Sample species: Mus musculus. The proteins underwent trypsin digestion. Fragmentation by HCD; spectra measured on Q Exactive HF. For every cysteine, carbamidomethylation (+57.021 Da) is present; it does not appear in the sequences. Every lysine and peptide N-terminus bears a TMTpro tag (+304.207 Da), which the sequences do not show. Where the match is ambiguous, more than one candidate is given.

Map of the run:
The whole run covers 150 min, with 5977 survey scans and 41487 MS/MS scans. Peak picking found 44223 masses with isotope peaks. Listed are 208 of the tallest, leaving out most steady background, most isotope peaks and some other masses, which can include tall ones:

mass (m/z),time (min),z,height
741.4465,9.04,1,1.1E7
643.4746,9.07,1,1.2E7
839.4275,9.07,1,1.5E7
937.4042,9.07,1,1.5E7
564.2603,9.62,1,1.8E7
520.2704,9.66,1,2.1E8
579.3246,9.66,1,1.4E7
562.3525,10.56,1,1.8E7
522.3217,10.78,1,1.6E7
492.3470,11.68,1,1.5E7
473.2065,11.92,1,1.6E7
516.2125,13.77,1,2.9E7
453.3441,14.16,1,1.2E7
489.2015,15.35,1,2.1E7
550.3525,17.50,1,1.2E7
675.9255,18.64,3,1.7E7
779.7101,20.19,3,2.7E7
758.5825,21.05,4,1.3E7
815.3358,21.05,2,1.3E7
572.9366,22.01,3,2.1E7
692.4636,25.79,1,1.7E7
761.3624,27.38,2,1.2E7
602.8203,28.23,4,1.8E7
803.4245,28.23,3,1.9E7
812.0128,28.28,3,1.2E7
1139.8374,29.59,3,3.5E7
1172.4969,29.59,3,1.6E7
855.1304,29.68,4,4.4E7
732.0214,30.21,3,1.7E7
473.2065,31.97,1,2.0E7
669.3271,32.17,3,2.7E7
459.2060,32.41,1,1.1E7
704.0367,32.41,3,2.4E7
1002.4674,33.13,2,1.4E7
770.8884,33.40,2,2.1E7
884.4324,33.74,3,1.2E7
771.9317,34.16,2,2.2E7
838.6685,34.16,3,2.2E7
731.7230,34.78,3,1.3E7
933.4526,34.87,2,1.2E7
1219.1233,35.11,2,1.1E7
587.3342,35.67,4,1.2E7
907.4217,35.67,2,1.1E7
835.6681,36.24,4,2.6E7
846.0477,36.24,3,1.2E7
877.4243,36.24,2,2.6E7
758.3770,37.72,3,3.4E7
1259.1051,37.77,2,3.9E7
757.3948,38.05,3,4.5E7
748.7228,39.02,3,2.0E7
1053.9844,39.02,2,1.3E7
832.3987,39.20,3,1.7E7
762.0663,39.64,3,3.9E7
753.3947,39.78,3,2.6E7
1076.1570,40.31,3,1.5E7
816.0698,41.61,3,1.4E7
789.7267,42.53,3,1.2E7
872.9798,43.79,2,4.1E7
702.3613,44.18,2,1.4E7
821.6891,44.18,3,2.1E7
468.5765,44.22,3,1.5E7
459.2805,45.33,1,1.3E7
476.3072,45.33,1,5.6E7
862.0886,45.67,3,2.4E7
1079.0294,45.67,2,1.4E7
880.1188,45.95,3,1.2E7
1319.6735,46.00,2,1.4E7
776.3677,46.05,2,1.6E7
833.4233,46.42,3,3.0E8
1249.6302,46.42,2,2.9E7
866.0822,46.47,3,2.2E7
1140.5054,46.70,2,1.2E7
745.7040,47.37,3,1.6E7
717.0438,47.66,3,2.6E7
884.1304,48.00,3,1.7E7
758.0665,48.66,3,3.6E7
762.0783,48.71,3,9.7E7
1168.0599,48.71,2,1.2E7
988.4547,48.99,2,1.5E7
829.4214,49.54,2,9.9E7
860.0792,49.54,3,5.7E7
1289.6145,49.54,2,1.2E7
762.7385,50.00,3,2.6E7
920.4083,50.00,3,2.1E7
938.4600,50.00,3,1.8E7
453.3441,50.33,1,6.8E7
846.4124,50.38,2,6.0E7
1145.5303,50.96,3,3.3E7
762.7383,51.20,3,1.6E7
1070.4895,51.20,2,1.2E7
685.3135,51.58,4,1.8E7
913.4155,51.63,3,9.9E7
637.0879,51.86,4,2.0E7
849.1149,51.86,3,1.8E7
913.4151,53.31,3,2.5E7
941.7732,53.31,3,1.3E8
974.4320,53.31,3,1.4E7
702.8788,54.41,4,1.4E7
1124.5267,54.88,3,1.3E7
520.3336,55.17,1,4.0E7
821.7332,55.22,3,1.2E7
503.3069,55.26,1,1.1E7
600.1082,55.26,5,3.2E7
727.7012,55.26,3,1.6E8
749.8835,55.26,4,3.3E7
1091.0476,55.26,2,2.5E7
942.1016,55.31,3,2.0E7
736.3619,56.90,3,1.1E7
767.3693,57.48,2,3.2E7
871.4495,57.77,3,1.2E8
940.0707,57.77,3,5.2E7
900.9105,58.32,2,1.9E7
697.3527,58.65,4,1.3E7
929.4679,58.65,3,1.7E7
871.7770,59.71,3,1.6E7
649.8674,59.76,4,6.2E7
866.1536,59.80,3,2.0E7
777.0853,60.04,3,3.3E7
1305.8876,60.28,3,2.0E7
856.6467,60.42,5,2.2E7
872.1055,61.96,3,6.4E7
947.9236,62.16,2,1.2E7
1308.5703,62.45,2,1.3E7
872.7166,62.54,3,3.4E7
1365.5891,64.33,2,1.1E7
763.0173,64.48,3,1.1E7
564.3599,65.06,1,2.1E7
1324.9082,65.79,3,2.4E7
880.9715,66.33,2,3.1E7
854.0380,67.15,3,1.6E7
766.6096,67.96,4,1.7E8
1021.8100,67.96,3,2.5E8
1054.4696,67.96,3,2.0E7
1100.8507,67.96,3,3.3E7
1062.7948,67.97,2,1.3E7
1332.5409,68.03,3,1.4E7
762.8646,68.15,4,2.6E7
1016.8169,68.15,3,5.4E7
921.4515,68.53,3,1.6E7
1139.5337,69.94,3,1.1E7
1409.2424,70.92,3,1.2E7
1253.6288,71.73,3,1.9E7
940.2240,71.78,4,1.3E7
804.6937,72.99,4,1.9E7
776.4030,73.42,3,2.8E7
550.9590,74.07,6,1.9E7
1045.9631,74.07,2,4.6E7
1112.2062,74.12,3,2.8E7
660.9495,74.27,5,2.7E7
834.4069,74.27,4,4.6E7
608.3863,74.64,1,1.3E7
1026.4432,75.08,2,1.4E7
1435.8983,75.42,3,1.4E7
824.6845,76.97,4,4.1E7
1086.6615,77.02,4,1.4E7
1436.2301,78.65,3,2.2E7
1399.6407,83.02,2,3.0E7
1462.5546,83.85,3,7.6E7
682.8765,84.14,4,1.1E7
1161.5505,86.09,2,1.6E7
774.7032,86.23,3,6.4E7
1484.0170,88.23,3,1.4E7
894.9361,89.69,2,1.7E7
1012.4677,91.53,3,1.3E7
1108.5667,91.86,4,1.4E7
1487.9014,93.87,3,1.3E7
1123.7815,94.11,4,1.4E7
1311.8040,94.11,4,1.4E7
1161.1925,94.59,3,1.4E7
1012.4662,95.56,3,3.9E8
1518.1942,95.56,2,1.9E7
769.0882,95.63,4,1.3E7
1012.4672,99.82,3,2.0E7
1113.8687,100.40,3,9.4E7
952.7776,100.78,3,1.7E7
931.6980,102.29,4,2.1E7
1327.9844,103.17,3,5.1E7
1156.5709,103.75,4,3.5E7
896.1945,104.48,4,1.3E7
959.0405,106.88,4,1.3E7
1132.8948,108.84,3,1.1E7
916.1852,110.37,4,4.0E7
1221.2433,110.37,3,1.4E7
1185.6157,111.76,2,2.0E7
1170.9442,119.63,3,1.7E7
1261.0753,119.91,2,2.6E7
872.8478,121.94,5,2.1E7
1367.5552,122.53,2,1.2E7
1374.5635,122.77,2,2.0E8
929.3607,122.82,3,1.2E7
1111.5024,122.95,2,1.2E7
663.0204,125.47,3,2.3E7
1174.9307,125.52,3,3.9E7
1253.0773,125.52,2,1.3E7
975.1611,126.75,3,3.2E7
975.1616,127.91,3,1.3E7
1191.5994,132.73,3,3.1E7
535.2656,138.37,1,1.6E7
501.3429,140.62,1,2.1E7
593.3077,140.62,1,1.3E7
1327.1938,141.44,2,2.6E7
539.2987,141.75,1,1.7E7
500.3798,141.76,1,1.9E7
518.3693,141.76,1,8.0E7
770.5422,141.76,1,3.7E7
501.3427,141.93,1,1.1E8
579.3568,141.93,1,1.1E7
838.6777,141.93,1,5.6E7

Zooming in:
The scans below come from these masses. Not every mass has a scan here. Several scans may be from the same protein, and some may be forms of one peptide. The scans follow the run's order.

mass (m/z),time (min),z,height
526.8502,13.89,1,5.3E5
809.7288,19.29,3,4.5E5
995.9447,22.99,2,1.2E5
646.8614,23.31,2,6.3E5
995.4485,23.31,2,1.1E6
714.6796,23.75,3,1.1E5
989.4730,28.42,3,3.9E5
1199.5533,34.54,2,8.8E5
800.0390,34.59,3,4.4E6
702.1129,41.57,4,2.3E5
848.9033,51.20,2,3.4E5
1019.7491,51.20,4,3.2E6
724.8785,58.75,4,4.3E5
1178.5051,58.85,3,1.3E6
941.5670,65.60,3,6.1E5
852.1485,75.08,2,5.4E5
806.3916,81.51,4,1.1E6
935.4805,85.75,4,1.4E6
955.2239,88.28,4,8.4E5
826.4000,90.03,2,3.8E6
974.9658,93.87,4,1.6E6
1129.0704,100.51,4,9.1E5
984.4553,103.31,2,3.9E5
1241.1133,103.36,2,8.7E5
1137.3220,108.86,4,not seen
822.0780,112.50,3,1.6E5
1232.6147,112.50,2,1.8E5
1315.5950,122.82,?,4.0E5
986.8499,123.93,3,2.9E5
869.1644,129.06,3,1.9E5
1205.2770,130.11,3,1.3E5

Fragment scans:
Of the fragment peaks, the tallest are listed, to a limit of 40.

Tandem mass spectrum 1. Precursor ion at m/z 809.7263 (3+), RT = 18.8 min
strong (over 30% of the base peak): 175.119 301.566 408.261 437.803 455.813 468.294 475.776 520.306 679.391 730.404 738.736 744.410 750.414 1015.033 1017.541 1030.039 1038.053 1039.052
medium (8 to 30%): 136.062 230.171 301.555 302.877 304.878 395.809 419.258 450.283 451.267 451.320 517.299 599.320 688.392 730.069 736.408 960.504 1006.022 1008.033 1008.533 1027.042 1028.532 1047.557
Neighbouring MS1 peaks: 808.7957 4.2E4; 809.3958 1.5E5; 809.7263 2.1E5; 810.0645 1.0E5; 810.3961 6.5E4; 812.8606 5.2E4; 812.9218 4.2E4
Call: GGTPAGS[Phospho]TRGS[Phospho]PTRPNPPVR selected as M+1
Confidence: possible, 50%
Competing matches: GGTPAGST[Phospho]RGS[Phospho]PTRPNPPVR selected as M+1 [unlikely, 25%]; GGTPAGS[Phospho]T[Phospho]RGSPTRPNPPVR selected as M+1 [unlikely, 5%]
Protein: Dihydropyrimidinase-related protein 3 (Dpysl3, Q62188), if the peptide is right
Labelled peaks (top candidate): 175.12 = y1 | 419.26 = b2 | 450.28 = y4-18 | 451.27 = y4-17 | 468.29 = y4 | 517.30 = y9^2 | 520.31 = b3 | 679.39 = y6 | 688.39 = b5

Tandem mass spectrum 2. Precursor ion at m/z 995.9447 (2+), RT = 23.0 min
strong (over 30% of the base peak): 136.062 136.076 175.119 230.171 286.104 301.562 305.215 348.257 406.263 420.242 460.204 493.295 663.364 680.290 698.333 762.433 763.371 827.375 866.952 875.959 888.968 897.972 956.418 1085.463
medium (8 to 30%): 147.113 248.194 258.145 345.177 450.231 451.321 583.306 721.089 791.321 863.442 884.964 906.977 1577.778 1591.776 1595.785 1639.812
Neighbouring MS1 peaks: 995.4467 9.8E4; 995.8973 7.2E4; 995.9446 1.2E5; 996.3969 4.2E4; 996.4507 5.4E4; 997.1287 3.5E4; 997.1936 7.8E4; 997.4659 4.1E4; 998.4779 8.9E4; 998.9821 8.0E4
Call: TSTS[Phospho]VTS[Phospho]VNQASTSR selected as M+1
Confidence: unlikely, 30%
Competing matches: TSTS[Phospho]VT[Phospho]SVNQASTSR selected as M+1 [unlikely, 20%]; TST[Phospho]SVTS[Phospho]VNQASTSR selected as M+1 [unlikely, 10%]; TST[Phospho]SVT[Phospho]SVNQASTSR selected as M+1 [unlikely, 5%]
Protein: Gamma-aminobutyric acid type B receptor subunit 2 (Gabbr2, Q80T41), if the peptide is right
Labelled peaks (top candidate): 175.12 = y1 | 305.22 = tag ion | 406.26 = b1 | 450.23 = y4 | 493.30 = b2 | 663.36 = b4-98 | 762.43 = b5-98 | 763.37 = y7

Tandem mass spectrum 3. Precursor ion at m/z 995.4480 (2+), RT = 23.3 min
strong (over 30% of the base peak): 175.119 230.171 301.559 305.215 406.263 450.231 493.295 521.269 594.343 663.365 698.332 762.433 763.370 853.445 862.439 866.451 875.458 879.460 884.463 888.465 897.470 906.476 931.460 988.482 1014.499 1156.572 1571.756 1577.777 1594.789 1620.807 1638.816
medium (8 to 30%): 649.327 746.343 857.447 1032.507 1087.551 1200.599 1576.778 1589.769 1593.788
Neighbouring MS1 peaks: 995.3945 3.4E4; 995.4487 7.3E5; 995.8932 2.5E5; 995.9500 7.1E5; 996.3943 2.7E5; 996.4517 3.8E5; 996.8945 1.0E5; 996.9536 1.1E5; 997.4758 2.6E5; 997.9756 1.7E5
Call: TSTS[Phospho]VTS[Phospho]VNQASTSR
Confidence: probable, 90%
Competing matches: TSTS[Phospho]VT[Phospho]SVNQASTSR [unlikely, 5%]
Protein: Gamma-aminobutyric acid type B receptor subunit 2 (Gabbr2, Q80T41)
Labelled peaks (top candidate): 175.12 = y1 | 305.22 = tag ion | 406.26 = b1 | 450.23 = y4 | 493.30 = b2 | 521.27 = y5 | 594.34 = b3 | 649.33 = y6 | 663.37 = b4-98 | 746.34 = y7-17 | 762.43 = b5-98 | 763.37 = y7 | 862.44 = y8 | 931.46 = y9-98 | 1032.51 = y10-98

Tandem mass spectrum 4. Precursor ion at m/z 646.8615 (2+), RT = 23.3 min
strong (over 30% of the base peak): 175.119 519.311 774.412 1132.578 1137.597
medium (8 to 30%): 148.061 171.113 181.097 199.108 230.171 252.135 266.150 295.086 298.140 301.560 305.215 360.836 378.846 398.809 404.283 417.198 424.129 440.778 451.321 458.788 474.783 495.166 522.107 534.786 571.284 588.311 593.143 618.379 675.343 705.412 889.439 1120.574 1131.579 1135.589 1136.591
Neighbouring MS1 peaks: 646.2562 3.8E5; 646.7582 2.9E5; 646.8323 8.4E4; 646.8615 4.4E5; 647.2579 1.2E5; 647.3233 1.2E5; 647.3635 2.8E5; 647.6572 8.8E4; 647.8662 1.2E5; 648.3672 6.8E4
Call: VDVSPTSQR
Confidence: confident, 99%
Competing matches: nothing close
Protein: Aconitate hydratase, mitochondrial (Aco2, Q99KI0)
Labelled peaks: 175.12 = y1 | 305.22 = tag ion | 404.28 = b1 | 519.31 = b2 | 571.28 = y5-17 | 588.31 = y5 | 618.38 = b3 | 675.34 = y6 | 705.41 = b4 | 774.41 = y7 | 889.44 = y8

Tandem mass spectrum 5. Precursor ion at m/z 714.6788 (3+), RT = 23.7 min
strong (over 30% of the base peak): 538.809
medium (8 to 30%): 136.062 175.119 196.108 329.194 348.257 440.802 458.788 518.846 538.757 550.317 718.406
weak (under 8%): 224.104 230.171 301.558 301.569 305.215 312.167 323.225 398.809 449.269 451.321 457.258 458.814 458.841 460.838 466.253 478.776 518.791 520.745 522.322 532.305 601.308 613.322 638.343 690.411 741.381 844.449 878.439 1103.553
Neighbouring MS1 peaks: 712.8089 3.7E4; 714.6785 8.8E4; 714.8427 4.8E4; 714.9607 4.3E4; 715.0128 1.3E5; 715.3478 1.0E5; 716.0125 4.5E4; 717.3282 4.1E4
Call: GSTPAGS[Phospho]PPQHQFHPGR
Confidence: confident, 99%
Competing matches: nothing close
Protein: Terminal nucleotidyltransferase 4A (Tent4a, Q6PB75)
Labelled peaks: 175.12 = y1 | 305.22 = tag ion | 312.17 = y3-17 | 329.19 = y3 | 449.27 = b2 | 466.25 = y4 | 522.32 = a3 | 532.31 = b3-18 | 550.32 = b3 | 613.32 = y5 | 690.41 = a5 | 718.41 = b5 | 741.38 = y6 | 844.45 = b7-98 | 878.44 = y7 | 1103.55 = y9

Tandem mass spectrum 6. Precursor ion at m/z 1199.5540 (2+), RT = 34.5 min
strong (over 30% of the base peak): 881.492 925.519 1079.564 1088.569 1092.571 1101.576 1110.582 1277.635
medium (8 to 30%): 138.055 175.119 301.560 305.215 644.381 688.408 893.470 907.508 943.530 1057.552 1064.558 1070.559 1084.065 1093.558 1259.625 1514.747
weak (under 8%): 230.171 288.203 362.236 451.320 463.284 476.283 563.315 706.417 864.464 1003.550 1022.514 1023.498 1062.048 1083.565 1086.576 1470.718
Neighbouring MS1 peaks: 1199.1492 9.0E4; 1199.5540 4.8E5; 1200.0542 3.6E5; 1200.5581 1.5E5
Call: GTS[Phospho]RPGT[Phospho]PSAEAASTSSTLR
Confidence: possible, 55%
Competing matches: GTS[Phospho]RPGTPS[Phospho]AEAASTSSTLR [unlikely, 15%]; GTSRPGT[Phospho]PS[Phospho]AEAASTSSTLR [unlikely, 15%]; GT[Phospho]SRPGT[Phospho]PSAEAASTSSTLR [unlikely, 5%]
Protein: General transcription factor IIF subunit 1 (Gtf2f1, Q3THK3)
Labelled peaks (top candidate): 175.12 = y1 | 288.20 = y2 | 305.22 = tag ion | 362.24 = b1 | 463.28 = b2 | 476.28 = y4 | 563.32 = y5 | 688.41 = b4-98 | 893.47 = y9 | 1022.51 = y10 | 1023.50 = b7-98 | 1093.56 = y11 | 1259.63 = y13-18 | 1277.64 = y13 | 1514.75 = y16-98

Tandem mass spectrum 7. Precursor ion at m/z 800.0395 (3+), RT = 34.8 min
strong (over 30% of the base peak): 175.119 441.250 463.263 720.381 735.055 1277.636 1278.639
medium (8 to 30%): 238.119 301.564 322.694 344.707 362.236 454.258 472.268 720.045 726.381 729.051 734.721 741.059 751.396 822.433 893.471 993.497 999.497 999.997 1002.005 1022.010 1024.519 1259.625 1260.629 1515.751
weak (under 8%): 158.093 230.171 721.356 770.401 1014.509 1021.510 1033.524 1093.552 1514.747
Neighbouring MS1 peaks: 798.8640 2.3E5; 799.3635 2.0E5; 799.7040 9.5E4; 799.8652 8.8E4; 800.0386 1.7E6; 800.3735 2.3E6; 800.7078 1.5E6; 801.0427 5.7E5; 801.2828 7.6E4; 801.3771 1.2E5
Call: GTS[Phospho]RPGT[Phospho]PSAEAASTSSTLR
Confidence: possible, 40%
Competing matches: GT[Phospho]SRPGT[Phospho]PSAEAASTSSTLR [unlikely, 25%]; GTS[Phospho]RPGTPS[Phospho]AEAASTSSTLR [unlikely, 15%]; GT[Phospho]SRPGTPS[Phospho]AEAASTSSTLR [unlikely, 10%]
Protein: General transcription factor IIF subunit 1 (Gtf2f1, Q3THK3)
Labelled peaks (top candidate): 158.09 = y1-17 | 175.12 = y1 | 344.71 = b4-98^2 | 362.24 = b1 | 751.40 = y7 | 822.43 = y8 | 893.47 = y9 | 1093.55 = y11 | 1259.63 = y13-18 | 1260.63 = y13-18+i | 1277.64 = y13 | 1278.64 = y13+i | 1514.75 = y16-98 | 1515.75 = y16-98+i

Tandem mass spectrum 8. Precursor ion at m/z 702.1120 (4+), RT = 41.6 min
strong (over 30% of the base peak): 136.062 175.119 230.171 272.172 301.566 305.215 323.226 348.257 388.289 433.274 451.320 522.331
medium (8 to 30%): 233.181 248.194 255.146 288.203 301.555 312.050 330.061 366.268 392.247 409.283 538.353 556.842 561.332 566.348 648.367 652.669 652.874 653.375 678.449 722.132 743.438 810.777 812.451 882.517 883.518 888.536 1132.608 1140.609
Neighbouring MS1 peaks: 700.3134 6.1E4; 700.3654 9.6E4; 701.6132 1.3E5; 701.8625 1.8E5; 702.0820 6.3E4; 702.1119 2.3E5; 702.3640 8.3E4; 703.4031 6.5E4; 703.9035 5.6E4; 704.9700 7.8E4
Call: QQSS[Phospho]SSKGDS[Phospho]PELKPR selected as M+2
Confidence: unlikely, 35%
Competing matches: QQSSS[Phospho]SKGDS[Phospho]PELKPR selected as M+2 [unlikely, 25%]; QQSSSS[Phospho]KGDS[Phospho]PELKPR selected as M+2 [unlikely, 15%]
Protein: Disabled homolog 2-interacting protein (Dab2ip, Q3UHC7), if the peptide is right
Labelled peaks (top candidate): 175.12 = y1 | 255.15 = y2-17 | 272.17 = y2 | 305.22 = tag ion | 409.28 = y4^2 | 433.27 = b1 | 522.33 = y6^2 | 556.84 = y7-98^2 | 561.33 = b2 | 648.37 = b3

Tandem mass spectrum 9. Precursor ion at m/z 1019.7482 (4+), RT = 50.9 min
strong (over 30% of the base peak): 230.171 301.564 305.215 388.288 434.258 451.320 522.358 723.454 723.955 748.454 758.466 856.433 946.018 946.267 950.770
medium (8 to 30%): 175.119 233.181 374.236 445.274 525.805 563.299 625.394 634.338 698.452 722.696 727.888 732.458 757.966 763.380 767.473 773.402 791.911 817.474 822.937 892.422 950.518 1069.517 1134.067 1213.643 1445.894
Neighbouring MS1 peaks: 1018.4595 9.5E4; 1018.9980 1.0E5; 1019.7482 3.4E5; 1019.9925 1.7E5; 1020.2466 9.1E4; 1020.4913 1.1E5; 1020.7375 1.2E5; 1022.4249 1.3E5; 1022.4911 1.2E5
Call: NRPETSLNQSNVTTEDM[Oxidation]YTNGSPAPGS[Phospho]PAHAK
Confidence: possible, 50%
Competing matches: nothing close
Protein: 55 kDa erythrocyte membrane protein (Mpp1, P70290), if the peptide is right
Labelled peaks: 305.22 = tag ion | 451.32 = y1 | 522.36 = y2 | 525.81 = y8-98^2 | 773.40 = b11^2 | 822.94 = b12^2

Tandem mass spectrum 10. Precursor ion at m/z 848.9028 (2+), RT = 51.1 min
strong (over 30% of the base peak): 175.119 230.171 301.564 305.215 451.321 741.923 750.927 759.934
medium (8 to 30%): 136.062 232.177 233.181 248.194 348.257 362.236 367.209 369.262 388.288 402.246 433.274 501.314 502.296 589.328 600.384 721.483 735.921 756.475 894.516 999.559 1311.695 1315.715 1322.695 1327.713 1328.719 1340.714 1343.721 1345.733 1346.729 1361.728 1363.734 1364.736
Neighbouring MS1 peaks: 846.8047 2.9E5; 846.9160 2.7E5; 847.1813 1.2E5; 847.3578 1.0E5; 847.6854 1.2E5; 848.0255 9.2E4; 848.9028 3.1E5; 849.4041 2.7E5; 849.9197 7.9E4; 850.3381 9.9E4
Call: GAS[Phospho]SSS[Phospho]GVVVQVR
Confidence: likely, 70%
Competing matches: GAS[Phospho]SS[Phospho]SGVVVQVR [unlikely, 25%]
Protein: Protein stum homolog (Stum, Q0VBF8)
Labelled peaks (top candidate): 175.12 = y1 | 305.22 = tag ion | 362.24 = b1 | 402.25 = y3 | 433.27 = b2 | 501.31 = y4 | 502.30 = b3-98 | 589.33 = b4-98 | 600.38 = y5 | 756.48 = y7 | 999.56 = y10-98

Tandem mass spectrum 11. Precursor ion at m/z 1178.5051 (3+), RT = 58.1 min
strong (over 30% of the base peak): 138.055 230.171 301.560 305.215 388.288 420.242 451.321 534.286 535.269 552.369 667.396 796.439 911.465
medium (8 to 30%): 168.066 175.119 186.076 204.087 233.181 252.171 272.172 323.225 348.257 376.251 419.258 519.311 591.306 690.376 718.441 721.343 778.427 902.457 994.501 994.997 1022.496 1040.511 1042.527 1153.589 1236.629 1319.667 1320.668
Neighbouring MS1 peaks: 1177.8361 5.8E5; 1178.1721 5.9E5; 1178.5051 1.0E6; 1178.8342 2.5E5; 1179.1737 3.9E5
Call: none found

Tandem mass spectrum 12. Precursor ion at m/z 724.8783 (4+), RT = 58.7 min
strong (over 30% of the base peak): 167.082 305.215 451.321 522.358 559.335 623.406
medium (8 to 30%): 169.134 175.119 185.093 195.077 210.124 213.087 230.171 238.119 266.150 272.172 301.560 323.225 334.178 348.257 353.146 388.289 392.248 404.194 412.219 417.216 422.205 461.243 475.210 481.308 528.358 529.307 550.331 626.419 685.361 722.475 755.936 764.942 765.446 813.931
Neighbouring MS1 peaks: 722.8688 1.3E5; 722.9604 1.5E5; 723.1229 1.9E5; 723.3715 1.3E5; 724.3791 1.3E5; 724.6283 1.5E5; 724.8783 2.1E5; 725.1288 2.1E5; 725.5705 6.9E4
Call: KSHSS[Phospho]PSLNPDAS[Phospho]PVTAK selected as M+1
Confidence: likely, 75%
Competing matches: KSHS[Phospho]SPSLNPDAS[Phospho]PVTAK selected as M+1 [unlikely, 10%]
Protein: PH and SEC7 domain-containing protein 3 (Psd3, Q2PFD7)
Labelled peaks (top candidate): 167.08 = internal PS-18 | 185.09 = internal PS | 213.09 = internal PD | 305.22 = tag ion | 412.22 = internal PSLN | 451.32 = y1 | 481.31 = b3^2 | 522.36 = y2 | 559.34 = b5-98^2 | 623.41 = y3 | 722.48 = y4 | 764.94 = b9-98^2 | 765.45 = b9-98^2+i | 813.93 = b9^2

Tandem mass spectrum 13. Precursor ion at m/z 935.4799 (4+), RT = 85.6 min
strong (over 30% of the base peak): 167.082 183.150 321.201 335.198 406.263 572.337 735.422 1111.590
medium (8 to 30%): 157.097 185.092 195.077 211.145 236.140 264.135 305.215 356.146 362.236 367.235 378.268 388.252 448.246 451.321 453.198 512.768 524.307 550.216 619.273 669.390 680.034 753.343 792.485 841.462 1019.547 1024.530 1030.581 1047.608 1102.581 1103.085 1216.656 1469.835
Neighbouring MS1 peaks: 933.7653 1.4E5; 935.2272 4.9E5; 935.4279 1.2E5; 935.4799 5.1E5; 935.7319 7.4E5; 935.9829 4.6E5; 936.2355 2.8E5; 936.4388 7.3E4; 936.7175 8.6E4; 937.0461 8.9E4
Call: TPSPPEEPS[Phospho]PLPSPTASPN[Deamidated]HTLAPASPAPVRPR selected as M+1
Confidence: probable, 85%
Competing matches: TPS[Phospho]PPEEPSPLPSPTASPNHTLAPASPAPVRPR selected as M+2 [unlikely, 5%]
Protein: Amphiphysin (Amph, Q7TQF7)
Labelled peaks (top candidate): 157.10 = internal PS-28 | 167.08 = internal PS-18 | 183.15 = internal PL-28 | 185.09 = internal PS | 211.15 = internal PL | 305.22 = tag ion | 356.15 = internal PEE | 378.27 = a1 | 406.26 = b1 | 453.20 = internal PPEE | 524.31 = y10^2 | 572.34 = b3-18 | 669.39 = b4-18 | 680.03 = y20^3 | 735.42 = y14^2 | 792.49 = y7 | 841.46 = y16^2 | 1019.55 = y20^2 | 1024.53 = b7-18 | 1030.58 = y10-17 | 1047.61 = y10 | 1102.58 = y22-18^2 | 1103.09 = y22-17^2 | 1111.59 = y22^2 | 1216.66 = y24^2 | 1469.84 = y14

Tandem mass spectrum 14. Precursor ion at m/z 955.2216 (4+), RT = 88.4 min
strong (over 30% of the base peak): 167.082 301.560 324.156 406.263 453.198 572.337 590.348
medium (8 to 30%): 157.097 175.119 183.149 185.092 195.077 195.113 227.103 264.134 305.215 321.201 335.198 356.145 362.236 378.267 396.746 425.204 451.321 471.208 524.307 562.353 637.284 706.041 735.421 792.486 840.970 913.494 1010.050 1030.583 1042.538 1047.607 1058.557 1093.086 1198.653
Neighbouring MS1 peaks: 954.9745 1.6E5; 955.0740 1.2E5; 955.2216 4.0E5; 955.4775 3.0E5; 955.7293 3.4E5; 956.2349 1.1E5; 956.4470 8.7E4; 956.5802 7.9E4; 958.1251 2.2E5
Call: TPSPPEEPS[Phospho]PLPSPTAS[Phospho]PNHTLAPASPAPVRPR selected as M+1
Confidence: unlikely, 35%
Competing matches: TPSPPEEPSPLPS[Phospho]PTAS[Phospho]PNHTLAPASPAPVRPR selected as M+1 [unlikely, 35%]; TPSPPEEPS[Phospho]PLPSPT[Phospho]ASPNHTLAPASPAPVRPR selected as M+1 [unlikely, 5%]; TPSPPEEPSPLPS[Phospho]PT[Phospho]ASPNHTLAPASPAPVRPR selected as M+1 [unlikely, 5%]
Protein: Amphiphysin (Amph, Q7TQF7)
Labelled peaks (top candidate): 157.10 = internal PS-28 | 167.08 = internal PS-18 | 175.12 = y1 | 185.09 = internal PS | 195.11 = internal PP | 227.10 = internal PE | 305.22 = tag ion | 324.16 = internal PPE | 356.15 = internal PEE | 378.27 = a1 | 396.75 = y7^2 | 406.26 = b1 | 453.20 = internal PPEE | 524.31 = y10^2 | 562.35 = a3 | 572.34 = b3-18 | 590.35 = b3 | 637.28 = internal PSPPEE | 735.42 = y14^2 | 792.49 = y7 | 840.97 = y16^2 | 913.49 = b6 | 1010.05 = y20-98^2 | 1030.58 = y10-17 | 1042.54 = b7 | 1047.61 = y10

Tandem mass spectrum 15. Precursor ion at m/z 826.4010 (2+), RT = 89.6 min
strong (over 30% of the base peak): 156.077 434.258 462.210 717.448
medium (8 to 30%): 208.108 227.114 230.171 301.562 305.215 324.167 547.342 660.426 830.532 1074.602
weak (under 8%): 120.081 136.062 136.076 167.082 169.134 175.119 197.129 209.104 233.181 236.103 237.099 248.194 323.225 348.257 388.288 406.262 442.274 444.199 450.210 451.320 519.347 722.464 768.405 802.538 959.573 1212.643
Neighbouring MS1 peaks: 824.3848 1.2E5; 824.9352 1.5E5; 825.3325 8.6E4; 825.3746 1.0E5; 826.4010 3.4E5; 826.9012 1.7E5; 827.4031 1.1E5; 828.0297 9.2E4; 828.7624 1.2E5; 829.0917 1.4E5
Call: ELLGLEDSS[Phospho]PAH
Confidence: probable, 85%
Competing matches: ELLGLEDS[Phospho]SPAH [unlikely, 10%]
Protein: PiggyBac transposable element-derived protein 5 (Pgbd5, D3YZI9)
Labelled peaks (top candidate): 156.08 = y1 | 209.10 = y2-18 | 227.11 = y2 | 305.22 = tag ion | 324.17 = y3 | 406.26 = a1 | 434.26 = b1 | 519.35 = a2 | 547.34 = b2 | 660.43 = b3 | 717.45 = b4 | 802.54 = a5 | 830.53 = b5 | 959.57 = b6 | 1074.60 = b7

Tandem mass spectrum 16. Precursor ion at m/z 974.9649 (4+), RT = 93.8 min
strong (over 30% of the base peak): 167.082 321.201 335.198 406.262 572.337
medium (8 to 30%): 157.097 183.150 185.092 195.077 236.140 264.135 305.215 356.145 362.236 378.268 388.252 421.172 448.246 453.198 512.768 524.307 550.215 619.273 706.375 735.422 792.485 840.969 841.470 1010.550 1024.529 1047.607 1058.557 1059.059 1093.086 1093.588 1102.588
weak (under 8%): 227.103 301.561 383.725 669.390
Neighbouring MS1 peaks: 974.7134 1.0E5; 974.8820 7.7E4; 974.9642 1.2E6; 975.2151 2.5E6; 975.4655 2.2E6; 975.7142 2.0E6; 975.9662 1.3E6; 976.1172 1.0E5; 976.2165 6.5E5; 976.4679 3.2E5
Call: TPS[Phospho]PPEEPS[Phospho]PLPSPTAS[Phospho]PNHTLAPASPAPVRPR
Confidence: unlikely, 30%
Competing matches: TPS[Phospho]PPEEPSPLPS[Phospho]PTAS[Phospho]PNHTLAPASPAPVRPR [unlikely, 25%]; TPS[Phospho]PPEEPS[Phospho]PLPS[Phospho]PTASPNHTLAPASPAPVRPR [unlikely, 20%]
Protein: Amphiphysin (Amph, Q7TQF7), if the peptide is right
Labelled peaks (top candidate): 305.22 = tag ion | 356.15 = internal PEE | 378.27 = a1 | 406.26 = b1 | 453.20 = internal PPEE | 524.31 = y10^2 | 572.34 = b3-98 | 669.39 = b4-98 | 735.42 = y14^2 | 792.49 = y7 | 840.97 = y16^2 | 841.47 = y16^2+i | 1024.53 = b7-98 | 1047.61 = y10

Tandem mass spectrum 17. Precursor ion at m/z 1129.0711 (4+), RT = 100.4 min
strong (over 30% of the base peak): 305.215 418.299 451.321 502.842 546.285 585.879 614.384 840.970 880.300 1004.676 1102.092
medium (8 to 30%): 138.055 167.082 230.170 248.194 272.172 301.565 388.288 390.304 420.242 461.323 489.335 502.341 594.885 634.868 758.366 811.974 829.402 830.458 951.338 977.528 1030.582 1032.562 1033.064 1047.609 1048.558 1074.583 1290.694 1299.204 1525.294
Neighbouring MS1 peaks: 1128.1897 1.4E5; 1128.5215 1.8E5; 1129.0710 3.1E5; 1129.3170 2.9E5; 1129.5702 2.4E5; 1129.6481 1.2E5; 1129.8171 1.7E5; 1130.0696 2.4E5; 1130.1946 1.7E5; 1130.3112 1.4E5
Call: IAKT[Phospho]PS[Phospho]PPEEPSPLPSPTAS[Phospho]PNHTLAPASPAPVRPR
Confidence: possible, 40%
Competing matches: IAKT[Phospho]PS[Phospho]PPEEPSPLPS[Phospho]PTASPNHTLAPASPAPVRPR [unlikely, 25%]; IAKT[Phospho]PS[Phospho]PPEEPS[Phospho]PLPSPTASPNHTLAPASPAPVRPR [unlikely, 5%]
Protein: Amphiphysin (Amph, Q7TQF7), if the peptide is right
Labelled peaks (top candidate): 272.17 = y2 | 305.22 = tag ion | 390.30 = a1 | 418.30 = b1 | 461.32 = b3^2 | 489.34 = b2 | 502.84 = b4-98^2 | 634.87 = b6-98^2 | 840.97 = y16^2 | 1004.68 = b4-98 | 1030.58 = y10-17 | 1047.61 = y10 | 1102.09 = y22-98^2 | 1299.20 = y26-98^2 | 1525.29 = y30-98^2

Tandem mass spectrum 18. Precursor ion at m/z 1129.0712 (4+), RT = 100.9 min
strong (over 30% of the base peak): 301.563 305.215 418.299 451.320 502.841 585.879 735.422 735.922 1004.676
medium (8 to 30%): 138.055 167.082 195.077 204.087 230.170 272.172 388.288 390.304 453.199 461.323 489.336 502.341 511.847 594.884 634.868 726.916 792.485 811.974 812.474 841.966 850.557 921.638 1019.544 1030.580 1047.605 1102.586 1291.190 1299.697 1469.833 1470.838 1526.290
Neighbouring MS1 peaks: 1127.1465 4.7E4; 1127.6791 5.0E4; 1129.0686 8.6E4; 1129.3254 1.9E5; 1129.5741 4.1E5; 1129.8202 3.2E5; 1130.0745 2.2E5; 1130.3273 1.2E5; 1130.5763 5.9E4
Call: IAKT[Phospho]PS[Phospho]PPEEPSPLPS[Phospho]PTASPNHTLAPASPAPVRPR
Confidence: unlikely, 10%
Competing matches: IAKT[Phospho]PS[Phospho]PPEEPS[Phospho]PLPSPTASPNHTLAPASPAPVRPR [unlikely, 10%]; IAKT[Phospho]PS[Phospho]PPEEPSPLPSPTAS[Phospho]PNHTLAPASPAPVRPR [unlikely, 10%]; IAKTPS[Phospho]PPEEPS[Phospho]PLPS[Phospho]PTASPNHTLAPASPAPVRPR [unlikely, 10%]
Protein: Amphiphysin (Amph, Q7TQF7), if the peptide is right
Labelled peaks (top candidate): 272.17 = y2 | 305.22 = tag ion | 390.30 = a1 | 418.30 = b1 | 453.20 = internal PPEE | 461.32 = b3^2 | 489.34 = b2 | 502.84 = b4-98^2 | 634.87 = b6-98^2 | 735.42 = y14^2 | 735.92 = y14^2+i | 792.49 = y7 | 921.64 = b3 | 1004.68 = b4-98 | 1030.58 = y10-17 | 1047.61 = y10 | 1469.83 = y14 | 1470.84 = y14+i

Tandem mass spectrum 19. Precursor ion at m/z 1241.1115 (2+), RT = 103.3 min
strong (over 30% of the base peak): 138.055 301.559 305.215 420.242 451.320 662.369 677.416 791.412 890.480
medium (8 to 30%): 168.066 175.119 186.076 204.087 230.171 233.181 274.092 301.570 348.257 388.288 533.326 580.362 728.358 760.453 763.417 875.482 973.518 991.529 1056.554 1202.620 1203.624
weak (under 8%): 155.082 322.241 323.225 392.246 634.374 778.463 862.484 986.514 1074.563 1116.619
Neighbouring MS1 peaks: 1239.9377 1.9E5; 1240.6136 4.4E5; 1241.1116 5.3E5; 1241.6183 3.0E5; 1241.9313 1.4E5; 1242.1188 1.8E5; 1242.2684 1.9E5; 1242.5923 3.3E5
Call: DLEEVTM[Oxidation]QLQDT[Phospho]PEK selected as M+1
Confidence: confident, 99%
Competing matches: nothing close
Protein: Gamma-aminobutyric acid type B receptor subunit 2 (Gabbr2, Q80T41)
Labelled peaks: 305.22 = tag ion | 392.25 = a1 | 420.24 = b1 | 451.32 = y1 | 533.33 = b2 | 580.36 = y2 | 634.37 = a3 | 662.37 = b3 | 677.42 = y3 | 760.45 = y4-98 | 763.42 = a4 | 791.41 = b4 | 862.48 = a5 | 875.48 = y5-98 | 890.48 = b5 | 973.52 = b6-18 | 991.53 = b6 | 1074.56 = b7-64 | 1116.62 = y7-98 | 1202.62 = b8-64 | 1203.62 = b8-64+i

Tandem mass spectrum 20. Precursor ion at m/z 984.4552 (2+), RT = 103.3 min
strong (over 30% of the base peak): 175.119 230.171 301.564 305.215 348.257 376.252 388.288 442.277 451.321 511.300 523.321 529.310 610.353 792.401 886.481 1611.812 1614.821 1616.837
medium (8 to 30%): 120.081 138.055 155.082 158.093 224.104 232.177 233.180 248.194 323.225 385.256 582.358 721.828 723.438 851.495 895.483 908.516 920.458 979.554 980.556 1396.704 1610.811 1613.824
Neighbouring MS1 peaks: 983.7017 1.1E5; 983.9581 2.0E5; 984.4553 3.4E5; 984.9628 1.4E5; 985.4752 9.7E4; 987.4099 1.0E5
Call: AFSIQGAPS[Phospho]DS[Phospho]GPLR selected as M+1
Confidence: confident, 99%
Competing matches: nothing close
Protein: Amphiphysin (Amph, Q7TQF7)
Labelled peaks: 120.08 = F immonium | 155.08 = internal GP | 158.09 = y1-17 | 175.12 = y1 | 305.22 = tag ion | 348.26 = a1 | 376.25 = b1 | 385.26 = y3 | 442.28 = y4 | 511.30 = y5-98 | 523.32 = b2 | 582.36 = a3 | 610.35 = b3 | 723.44 = b4 | 851.50 = b5 | 908.52 = b6 | 979.55 = b7 | 980.56 = b7+i

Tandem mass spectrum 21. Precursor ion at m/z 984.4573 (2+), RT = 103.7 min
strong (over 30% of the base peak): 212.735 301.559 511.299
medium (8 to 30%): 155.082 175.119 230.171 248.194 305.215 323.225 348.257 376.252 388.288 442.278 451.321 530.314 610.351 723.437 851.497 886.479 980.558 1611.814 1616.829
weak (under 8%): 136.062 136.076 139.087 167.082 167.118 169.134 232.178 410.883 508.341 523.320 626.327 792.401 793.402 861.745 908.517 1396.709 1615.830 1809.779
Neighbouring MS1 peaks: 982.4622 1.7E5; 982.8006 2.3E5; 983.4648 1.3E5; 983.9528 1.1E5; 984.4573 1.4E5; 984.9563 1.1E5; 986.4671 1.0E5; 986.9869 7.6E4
Call: AFSIQGAPS[Phospho]DS[Phospho]GPLR selected as M+1
Confidence: confident, 99%
Competing matches: nothing close
Protein: Amphiphysin (Amph, Q7TQF7)
Labelled peaks: 175.12 = y1 | 305.22 = tag ion | 348.26 = a1 | 376.25 = b1 | 442.28 = y4 | 511.30 = y5-98 | 523.32 = b2 | 610.35 = b3 | 626.33 = y6-98 | 723.44 = b4 | 851.50 = b5 | 908.52 = b6

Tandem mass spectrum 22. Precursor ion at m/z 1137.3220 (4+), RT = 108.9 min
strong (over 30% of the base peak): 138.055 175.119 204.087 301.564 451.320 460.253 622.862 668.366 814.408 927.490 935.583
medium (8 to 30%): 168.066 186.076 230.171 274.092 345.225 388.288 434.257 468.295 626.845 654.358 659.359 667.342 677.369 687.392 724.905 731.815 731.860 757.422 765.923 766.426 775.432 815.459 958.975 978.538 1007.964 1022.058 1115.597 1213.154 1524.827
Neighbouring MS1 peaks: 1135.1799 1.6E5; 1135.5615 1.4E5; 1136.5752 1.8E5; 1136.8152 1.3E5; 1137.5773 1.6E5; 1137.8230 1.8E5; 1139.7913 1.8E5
Call: RTNTSSVTTT[Phospho]ITQATATANTANTENSPQALHNSQFLLTR
Confidence: unlikely, 20%
Competing matches: RTNTSSVTTTITQATATANTANTENS[Phospho]PQALHNSQFLLTR [unlikely, 5%]; RTNTSS[Phospho]VTTTITQATATANTANTENSPQALHNSQFLLTR [unlikely, 5%]; RTNTS[Phospho]SVTTTITQATATANTANTENSPQALHNSQFLLTR [unlikely, 5%]
Protein: E3 ubiquitin-protein ligase KCMF1 (Kcmf1, Q80UY2), if the peptide is right
Labelled peaks (top candidate): 175.12 = y1 | 626.85 = b9^2 | 668.37 = b10-98^2 | 724.91 = b11-98^2 | 775.43 = b12-98^2 | 978.54 = y8 | 1115.60 = y9 | 1524.83 = y13

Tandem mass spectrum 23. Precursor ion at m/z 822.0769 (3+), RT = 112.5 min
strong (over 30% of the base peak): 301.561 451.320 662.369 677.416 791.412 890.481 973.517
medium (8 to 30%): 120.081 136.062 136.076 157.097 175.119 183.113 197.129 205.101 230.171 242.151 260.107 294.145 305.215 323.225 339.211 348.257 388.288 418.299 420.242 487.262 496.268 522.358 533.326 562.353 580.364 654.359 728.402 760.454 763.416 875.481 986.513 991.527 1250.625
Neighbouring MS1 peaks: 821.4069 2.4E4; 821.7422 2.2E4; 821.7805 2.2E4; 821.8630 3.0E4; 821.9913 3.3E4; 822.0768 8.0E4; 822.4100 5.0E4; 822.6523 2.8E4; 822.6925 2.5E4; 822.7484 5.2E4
Call: DLEEVTMQLQDT[Phospho]PEK
Confidence: confident, 99%
Competing matches: nothing close
Protein: Gamma-aminobutyric acid type B receptor subunit 2 (Gabbr2, Q80T41)
Labelled peaks: 242.15 = internal QL | 260.11 = internal MQ | 305.22 = tag ion | 339.21 = y3^2 | 420.24 = b1 | 451.32 = y1 | 533.33 = b2 | 562.35 = y2-18 | 580.36 = y2 | 662.37 = b3 | 677.42 = y3 | 760.45 = y4-98 | 763.42 = a4 | 791.41 = b4 | 875.48 = y5-98 | 890.48 = b5 | 973.52 = b6-18 | 991.53 = b6 | 1250.63 = b8

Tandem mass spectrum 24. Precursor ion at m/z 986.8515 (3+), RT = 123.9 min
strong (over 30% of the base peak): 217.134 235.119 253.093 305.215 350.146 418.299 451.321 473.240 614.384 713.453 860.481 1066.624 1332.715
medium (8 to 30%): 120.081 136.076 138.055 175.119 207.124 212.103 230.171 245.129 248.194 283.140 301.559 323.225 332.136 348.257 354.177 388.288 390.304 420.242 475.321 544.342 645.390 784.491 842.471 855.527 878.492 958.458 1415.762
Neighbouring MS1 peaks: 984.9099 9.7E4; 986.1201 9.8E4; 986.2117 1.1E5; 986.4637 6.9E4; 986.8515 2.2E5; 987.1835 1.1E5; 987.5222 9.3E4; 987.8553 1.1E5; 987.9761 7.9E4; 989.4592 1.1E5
Call: IGS[Phospho]TTNPFLDIPHDPNAAVYK
Confidence: likely, 70%
Competing matches: IGST[Phospho]TNPFLDIPHDPNAAVYK [unlikely, 15%]; IGSTT[Phospho]NPFLDIPHDPNAAVYK [unlikely, 10%]
Protein: PH and SEC7 domain-containing protein 3 (Psd3, Q2PFD7)
Labelled peaks (top candidate): 120.08 = F immonium | 136.08 = Y immonium | 207.12 = internal PH-28 | 212.10 = internal NP | 217.13 = internal PF-28 | 235.12 = internal PH | 245.13 = internal PF | 253.09 = internal HD | 283.14 = internal PNA | 305.22 = tag ion | 350.15 = internal PHD | 354.18 = internal PNAA | 390.30 = a1 | 418.30 = b1 | 451.32 = y1 | 473.24 = internal PFLD | 475.32 = b2 | 544.34 = b3-98 | 614.38 = y2 | 645.39 = b4-98 | 713.45 = y3 | 784.49 = y4 | 855.53 = y5 | 860.48 = b6-98 | 958.46 = b6 | 1066.62 = y7 | 1332.72 = b10-98 | 1415.76 = y10

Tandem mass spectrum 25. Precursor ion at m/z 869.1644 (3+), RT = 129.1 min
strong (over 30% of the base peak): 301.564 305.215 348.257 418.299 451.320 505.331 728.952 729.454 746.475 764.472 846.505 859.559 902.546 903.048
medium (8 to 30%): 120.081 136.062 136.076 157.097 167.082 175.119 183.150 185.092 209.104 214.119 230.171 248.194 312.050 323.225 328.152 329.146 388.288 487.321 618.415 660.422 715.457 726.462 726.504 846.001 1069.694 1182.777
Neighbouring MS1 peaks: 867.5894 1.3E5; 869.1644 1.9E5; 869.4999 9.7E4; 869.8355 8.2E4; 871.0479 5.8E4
Call: LSLQLPILHHAYLPSIGGVDAS
Confidence: confident, 99%
Competing matches: nothing close
Protein: Gamma-aminobutyric acid type B receptor subunit 2 (Gabbr2, Q80T41)
Labelled peaks: 136.08 = Y immonium | 157.10 = internal GV | 167.08 = internal PS-18 | 185.09 = internal PS | 209.10 = internal HA | 214.12 = internal GGV | 305.22 = tag ion | 329.15 = internal GGVD | 418.30 = b1 | 487.32 = b2-18 | 505.33 = b2 | 618.42 = b3 | 660.42 = b9^2 | 728.95 = b10^2 | 729.45 = b4-17 | 746.48 = b4 | 764.47 = b11^2 | 846.00 = b12^2 | 846.51 = b12^2+i | 859.56 = b5 | 902.55 = b13^2 | 903.05 = b13^2+i | 1069.69 = b7 | 1182.78 = b8

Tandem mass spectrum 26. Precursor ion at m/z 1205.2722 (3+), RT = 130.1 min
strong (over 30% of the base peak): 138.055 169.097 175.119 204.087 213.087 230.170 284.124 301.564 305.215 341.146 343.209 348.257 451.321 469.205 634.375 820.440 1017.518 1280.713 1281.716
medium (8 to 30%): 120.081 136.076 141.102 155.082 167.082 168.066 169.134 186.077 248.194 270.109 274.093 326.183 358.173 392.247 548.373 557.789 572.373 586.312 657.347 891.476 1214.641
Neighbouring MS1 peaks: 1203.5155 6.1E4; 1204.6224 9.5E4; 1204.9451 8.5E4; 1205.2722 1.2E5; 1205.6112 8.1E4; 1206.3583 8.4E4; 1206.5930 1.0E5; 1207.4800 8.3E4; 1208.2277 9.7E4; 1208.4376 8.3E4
Call: TLDGEAGS[Phospho]PVGPDALPADGQVPATQLLAGWPAR selected as M+2
Confidence: possible, 45%
Competing matches: TLDGEAGS[Phospho]PVGPDALPADGQ[Deamidated]VPATQLLAGWPAR selected as M+1 [unlikely, 35%]; TLDGEAGS[Phospho]PVGPDALPADGQVPATQ[Deamidated]LLAGWPAR selected as M+1 [unlikely, 10%]
Protein: Disabled homolog 2-interacting protein (Dab2ip, Q3UHC7)
Labelled peaks (top candidate): 175.12 = y1 | 270.11 = internal GPD | 284.12 = internal PDA | 305.22 = tag ion | 326.18 = y3-17 | 341.15 = internal GPDA | 343.21 = y3 | 469.21 = internal PADGQ | 586.31 = y5 | 634.38 = b3 | 657.35 = y6 | 820.44 = b5 | 891.48 = b6 | 1017.52 = b8-98 | 1280.71 = y12 | 1281.72 = y12+i

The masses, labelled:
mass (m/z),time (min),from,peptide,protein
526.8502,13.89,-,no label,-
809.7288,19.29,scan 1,GGTPAGS[Phospho]TRGS[Phospho]PTRPNPPVR selected as M+1 (uncertain),"Dpysl3, if the peptide is right"
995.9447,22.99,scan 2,TSTS[Phospho]VTS[Phospho]VNQASTSR selected as M+1 (only a guess),"Gabbr2, if the peptide is right"
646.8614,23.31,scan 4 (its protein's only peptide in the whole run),VDVSPTSQR,Aco2 (rests on one peptide)
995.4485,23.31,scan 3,TSTS[Phospho]VTS[Phospho]VNQASTSR (site uncertain),Gabbr2
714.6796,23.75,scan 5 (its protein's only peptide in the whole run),GSTPAGS[Phospho]PPQHQFHPGR,Tent4a (rests on one peptide)
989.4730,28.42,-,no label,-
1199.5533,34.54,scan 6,GTS[Phospho]RPGT[Phospho]PSAEAASTSSTLR (site uncertain),Gtf2f1
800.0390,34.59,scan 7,GTS[Phospho]RPGT[Phospho]PSAEAASTSSTLR (site uncertain),Gtf2f1
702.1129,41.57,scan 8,QQSS[Phospho]SSKGDS[Phospho]PELKPR selected as M+2 (only a guess),"Dab2ip, if the peptide is right"
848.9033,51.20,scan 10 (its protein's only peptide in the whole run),GAS[Phospho]SSS[Phospho]GVVVQVR (site uncertain),Stum (rests on one peptide)
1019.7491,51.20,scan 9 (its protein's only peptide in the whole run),NRPETSLNQSNVTTEDM[Oxidation]YTNGSPAPGS[Phospho]PAHAK (uncertain),"Mpp1, if the peptide is right (rests on one peptide)"
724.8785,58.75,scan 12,KSHSS[Phospho]PSLNPDAS[Phospho]PVTAK selected as M+1 (site uncertain),Psd3
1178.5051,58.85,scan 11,no label,-
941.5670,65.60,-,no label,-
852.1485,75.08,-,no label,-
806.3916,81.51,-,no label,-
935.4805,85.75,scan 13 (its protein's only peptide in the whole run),TPSPPEEPS[Phospho]PLPSPTASPN[Deamidated]HTLAPASPAPVRPR selected as M+1 (modification uncertain),Amph (rests on one peptide)
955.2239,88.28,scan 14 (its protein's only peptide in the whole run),TPSPPEEPS[Phospho]PLPSPTAS[Phospho]PNHTLAPASPAPVRPR selected as M+1 (site uncertain),Amph (rests on one peptide)
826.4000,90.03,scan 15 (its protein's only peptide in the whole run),ELLGLEDSS[Phospho]PAH (site uncertain),Pgbd5 (rests on one peptide)
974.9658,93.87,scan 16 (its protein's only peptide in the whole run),TPS[Phospho]PPEEPS[Phospho]PLPSPTAS[Phospho]PNHTLAPASPAPVRPR (only a guess),"Amph, if the peptide is right (rests on one peptide)"
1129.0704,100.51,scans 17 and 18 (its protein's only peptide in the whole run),IAKT[Phospho]PS[Phospho]PPEEPSPLPSPTAS[Phospho]PNHTLAPASPAPVRPR (only a guess),"Amph, if the peptide is right (rests on one peptide)"
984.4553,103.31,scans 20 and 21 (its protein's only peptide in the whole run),AFSIQGAPS[Phospho]DS[Phospho]GPLR selected as M+1,Amph (rests on one peptide)
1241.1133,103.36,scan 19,DLEEVTM[Oxidation]QLQDT[Phospho]PEK selected as M+1,Gabbr2
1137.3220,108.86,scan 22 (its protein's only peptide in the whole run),RTNTSSVTTT[Phospho]ITQATATANTANTENSPQALHNSQFLLTR (only a guess),"Kcmf1, if the peptide is right (rests on one peptide)"
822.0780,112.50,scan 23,DLEEVTMQLQDT[Phospho]PEK,Gabbr2
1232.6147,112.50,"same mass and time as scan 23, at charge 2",DLEEVTMQLQDT[Phospho]PEK,Gabbr2
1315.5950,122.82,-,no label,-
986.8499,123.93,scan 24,IGS[Phospho]TTNPFLDIPHDPNAAVYK (site uncertain),Psd3
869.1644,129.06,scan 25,LSLQLPILHHAYLPSIGGVDAS,Gabbr2
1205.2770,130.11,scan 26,TLDGEAGS[Phospho]PVGPDALPADGQVPATQLLAGWPAR selected as M+2 (uncertain),Dab2ip

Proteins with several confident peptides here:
- Scans 3, 19, 23 and 25: 3 peptides of Gamma-aminobutyric acid type B receptor subunit 2 (Gabbr2, Q80T41). These scans cover residues 772-786, 807-821 and 891-912 of its 940 residues. Scan 2 may belong here too.
- Scans 12 and 24: 2 peptides of PH and SEC7 domain-containing protein 3 (Psd3, Q2PFD7). These scans cover residues 757-777 and 997-1014 of its 1037 residues.
- Scans 13, 14, 20 and 21: 2 peptides of Amphiphysin (Amph, Q7TQF7). These scans cover residues 242-256 and 260-292 of its 686 residues. Scans 16, 17 and 18 may belong here too.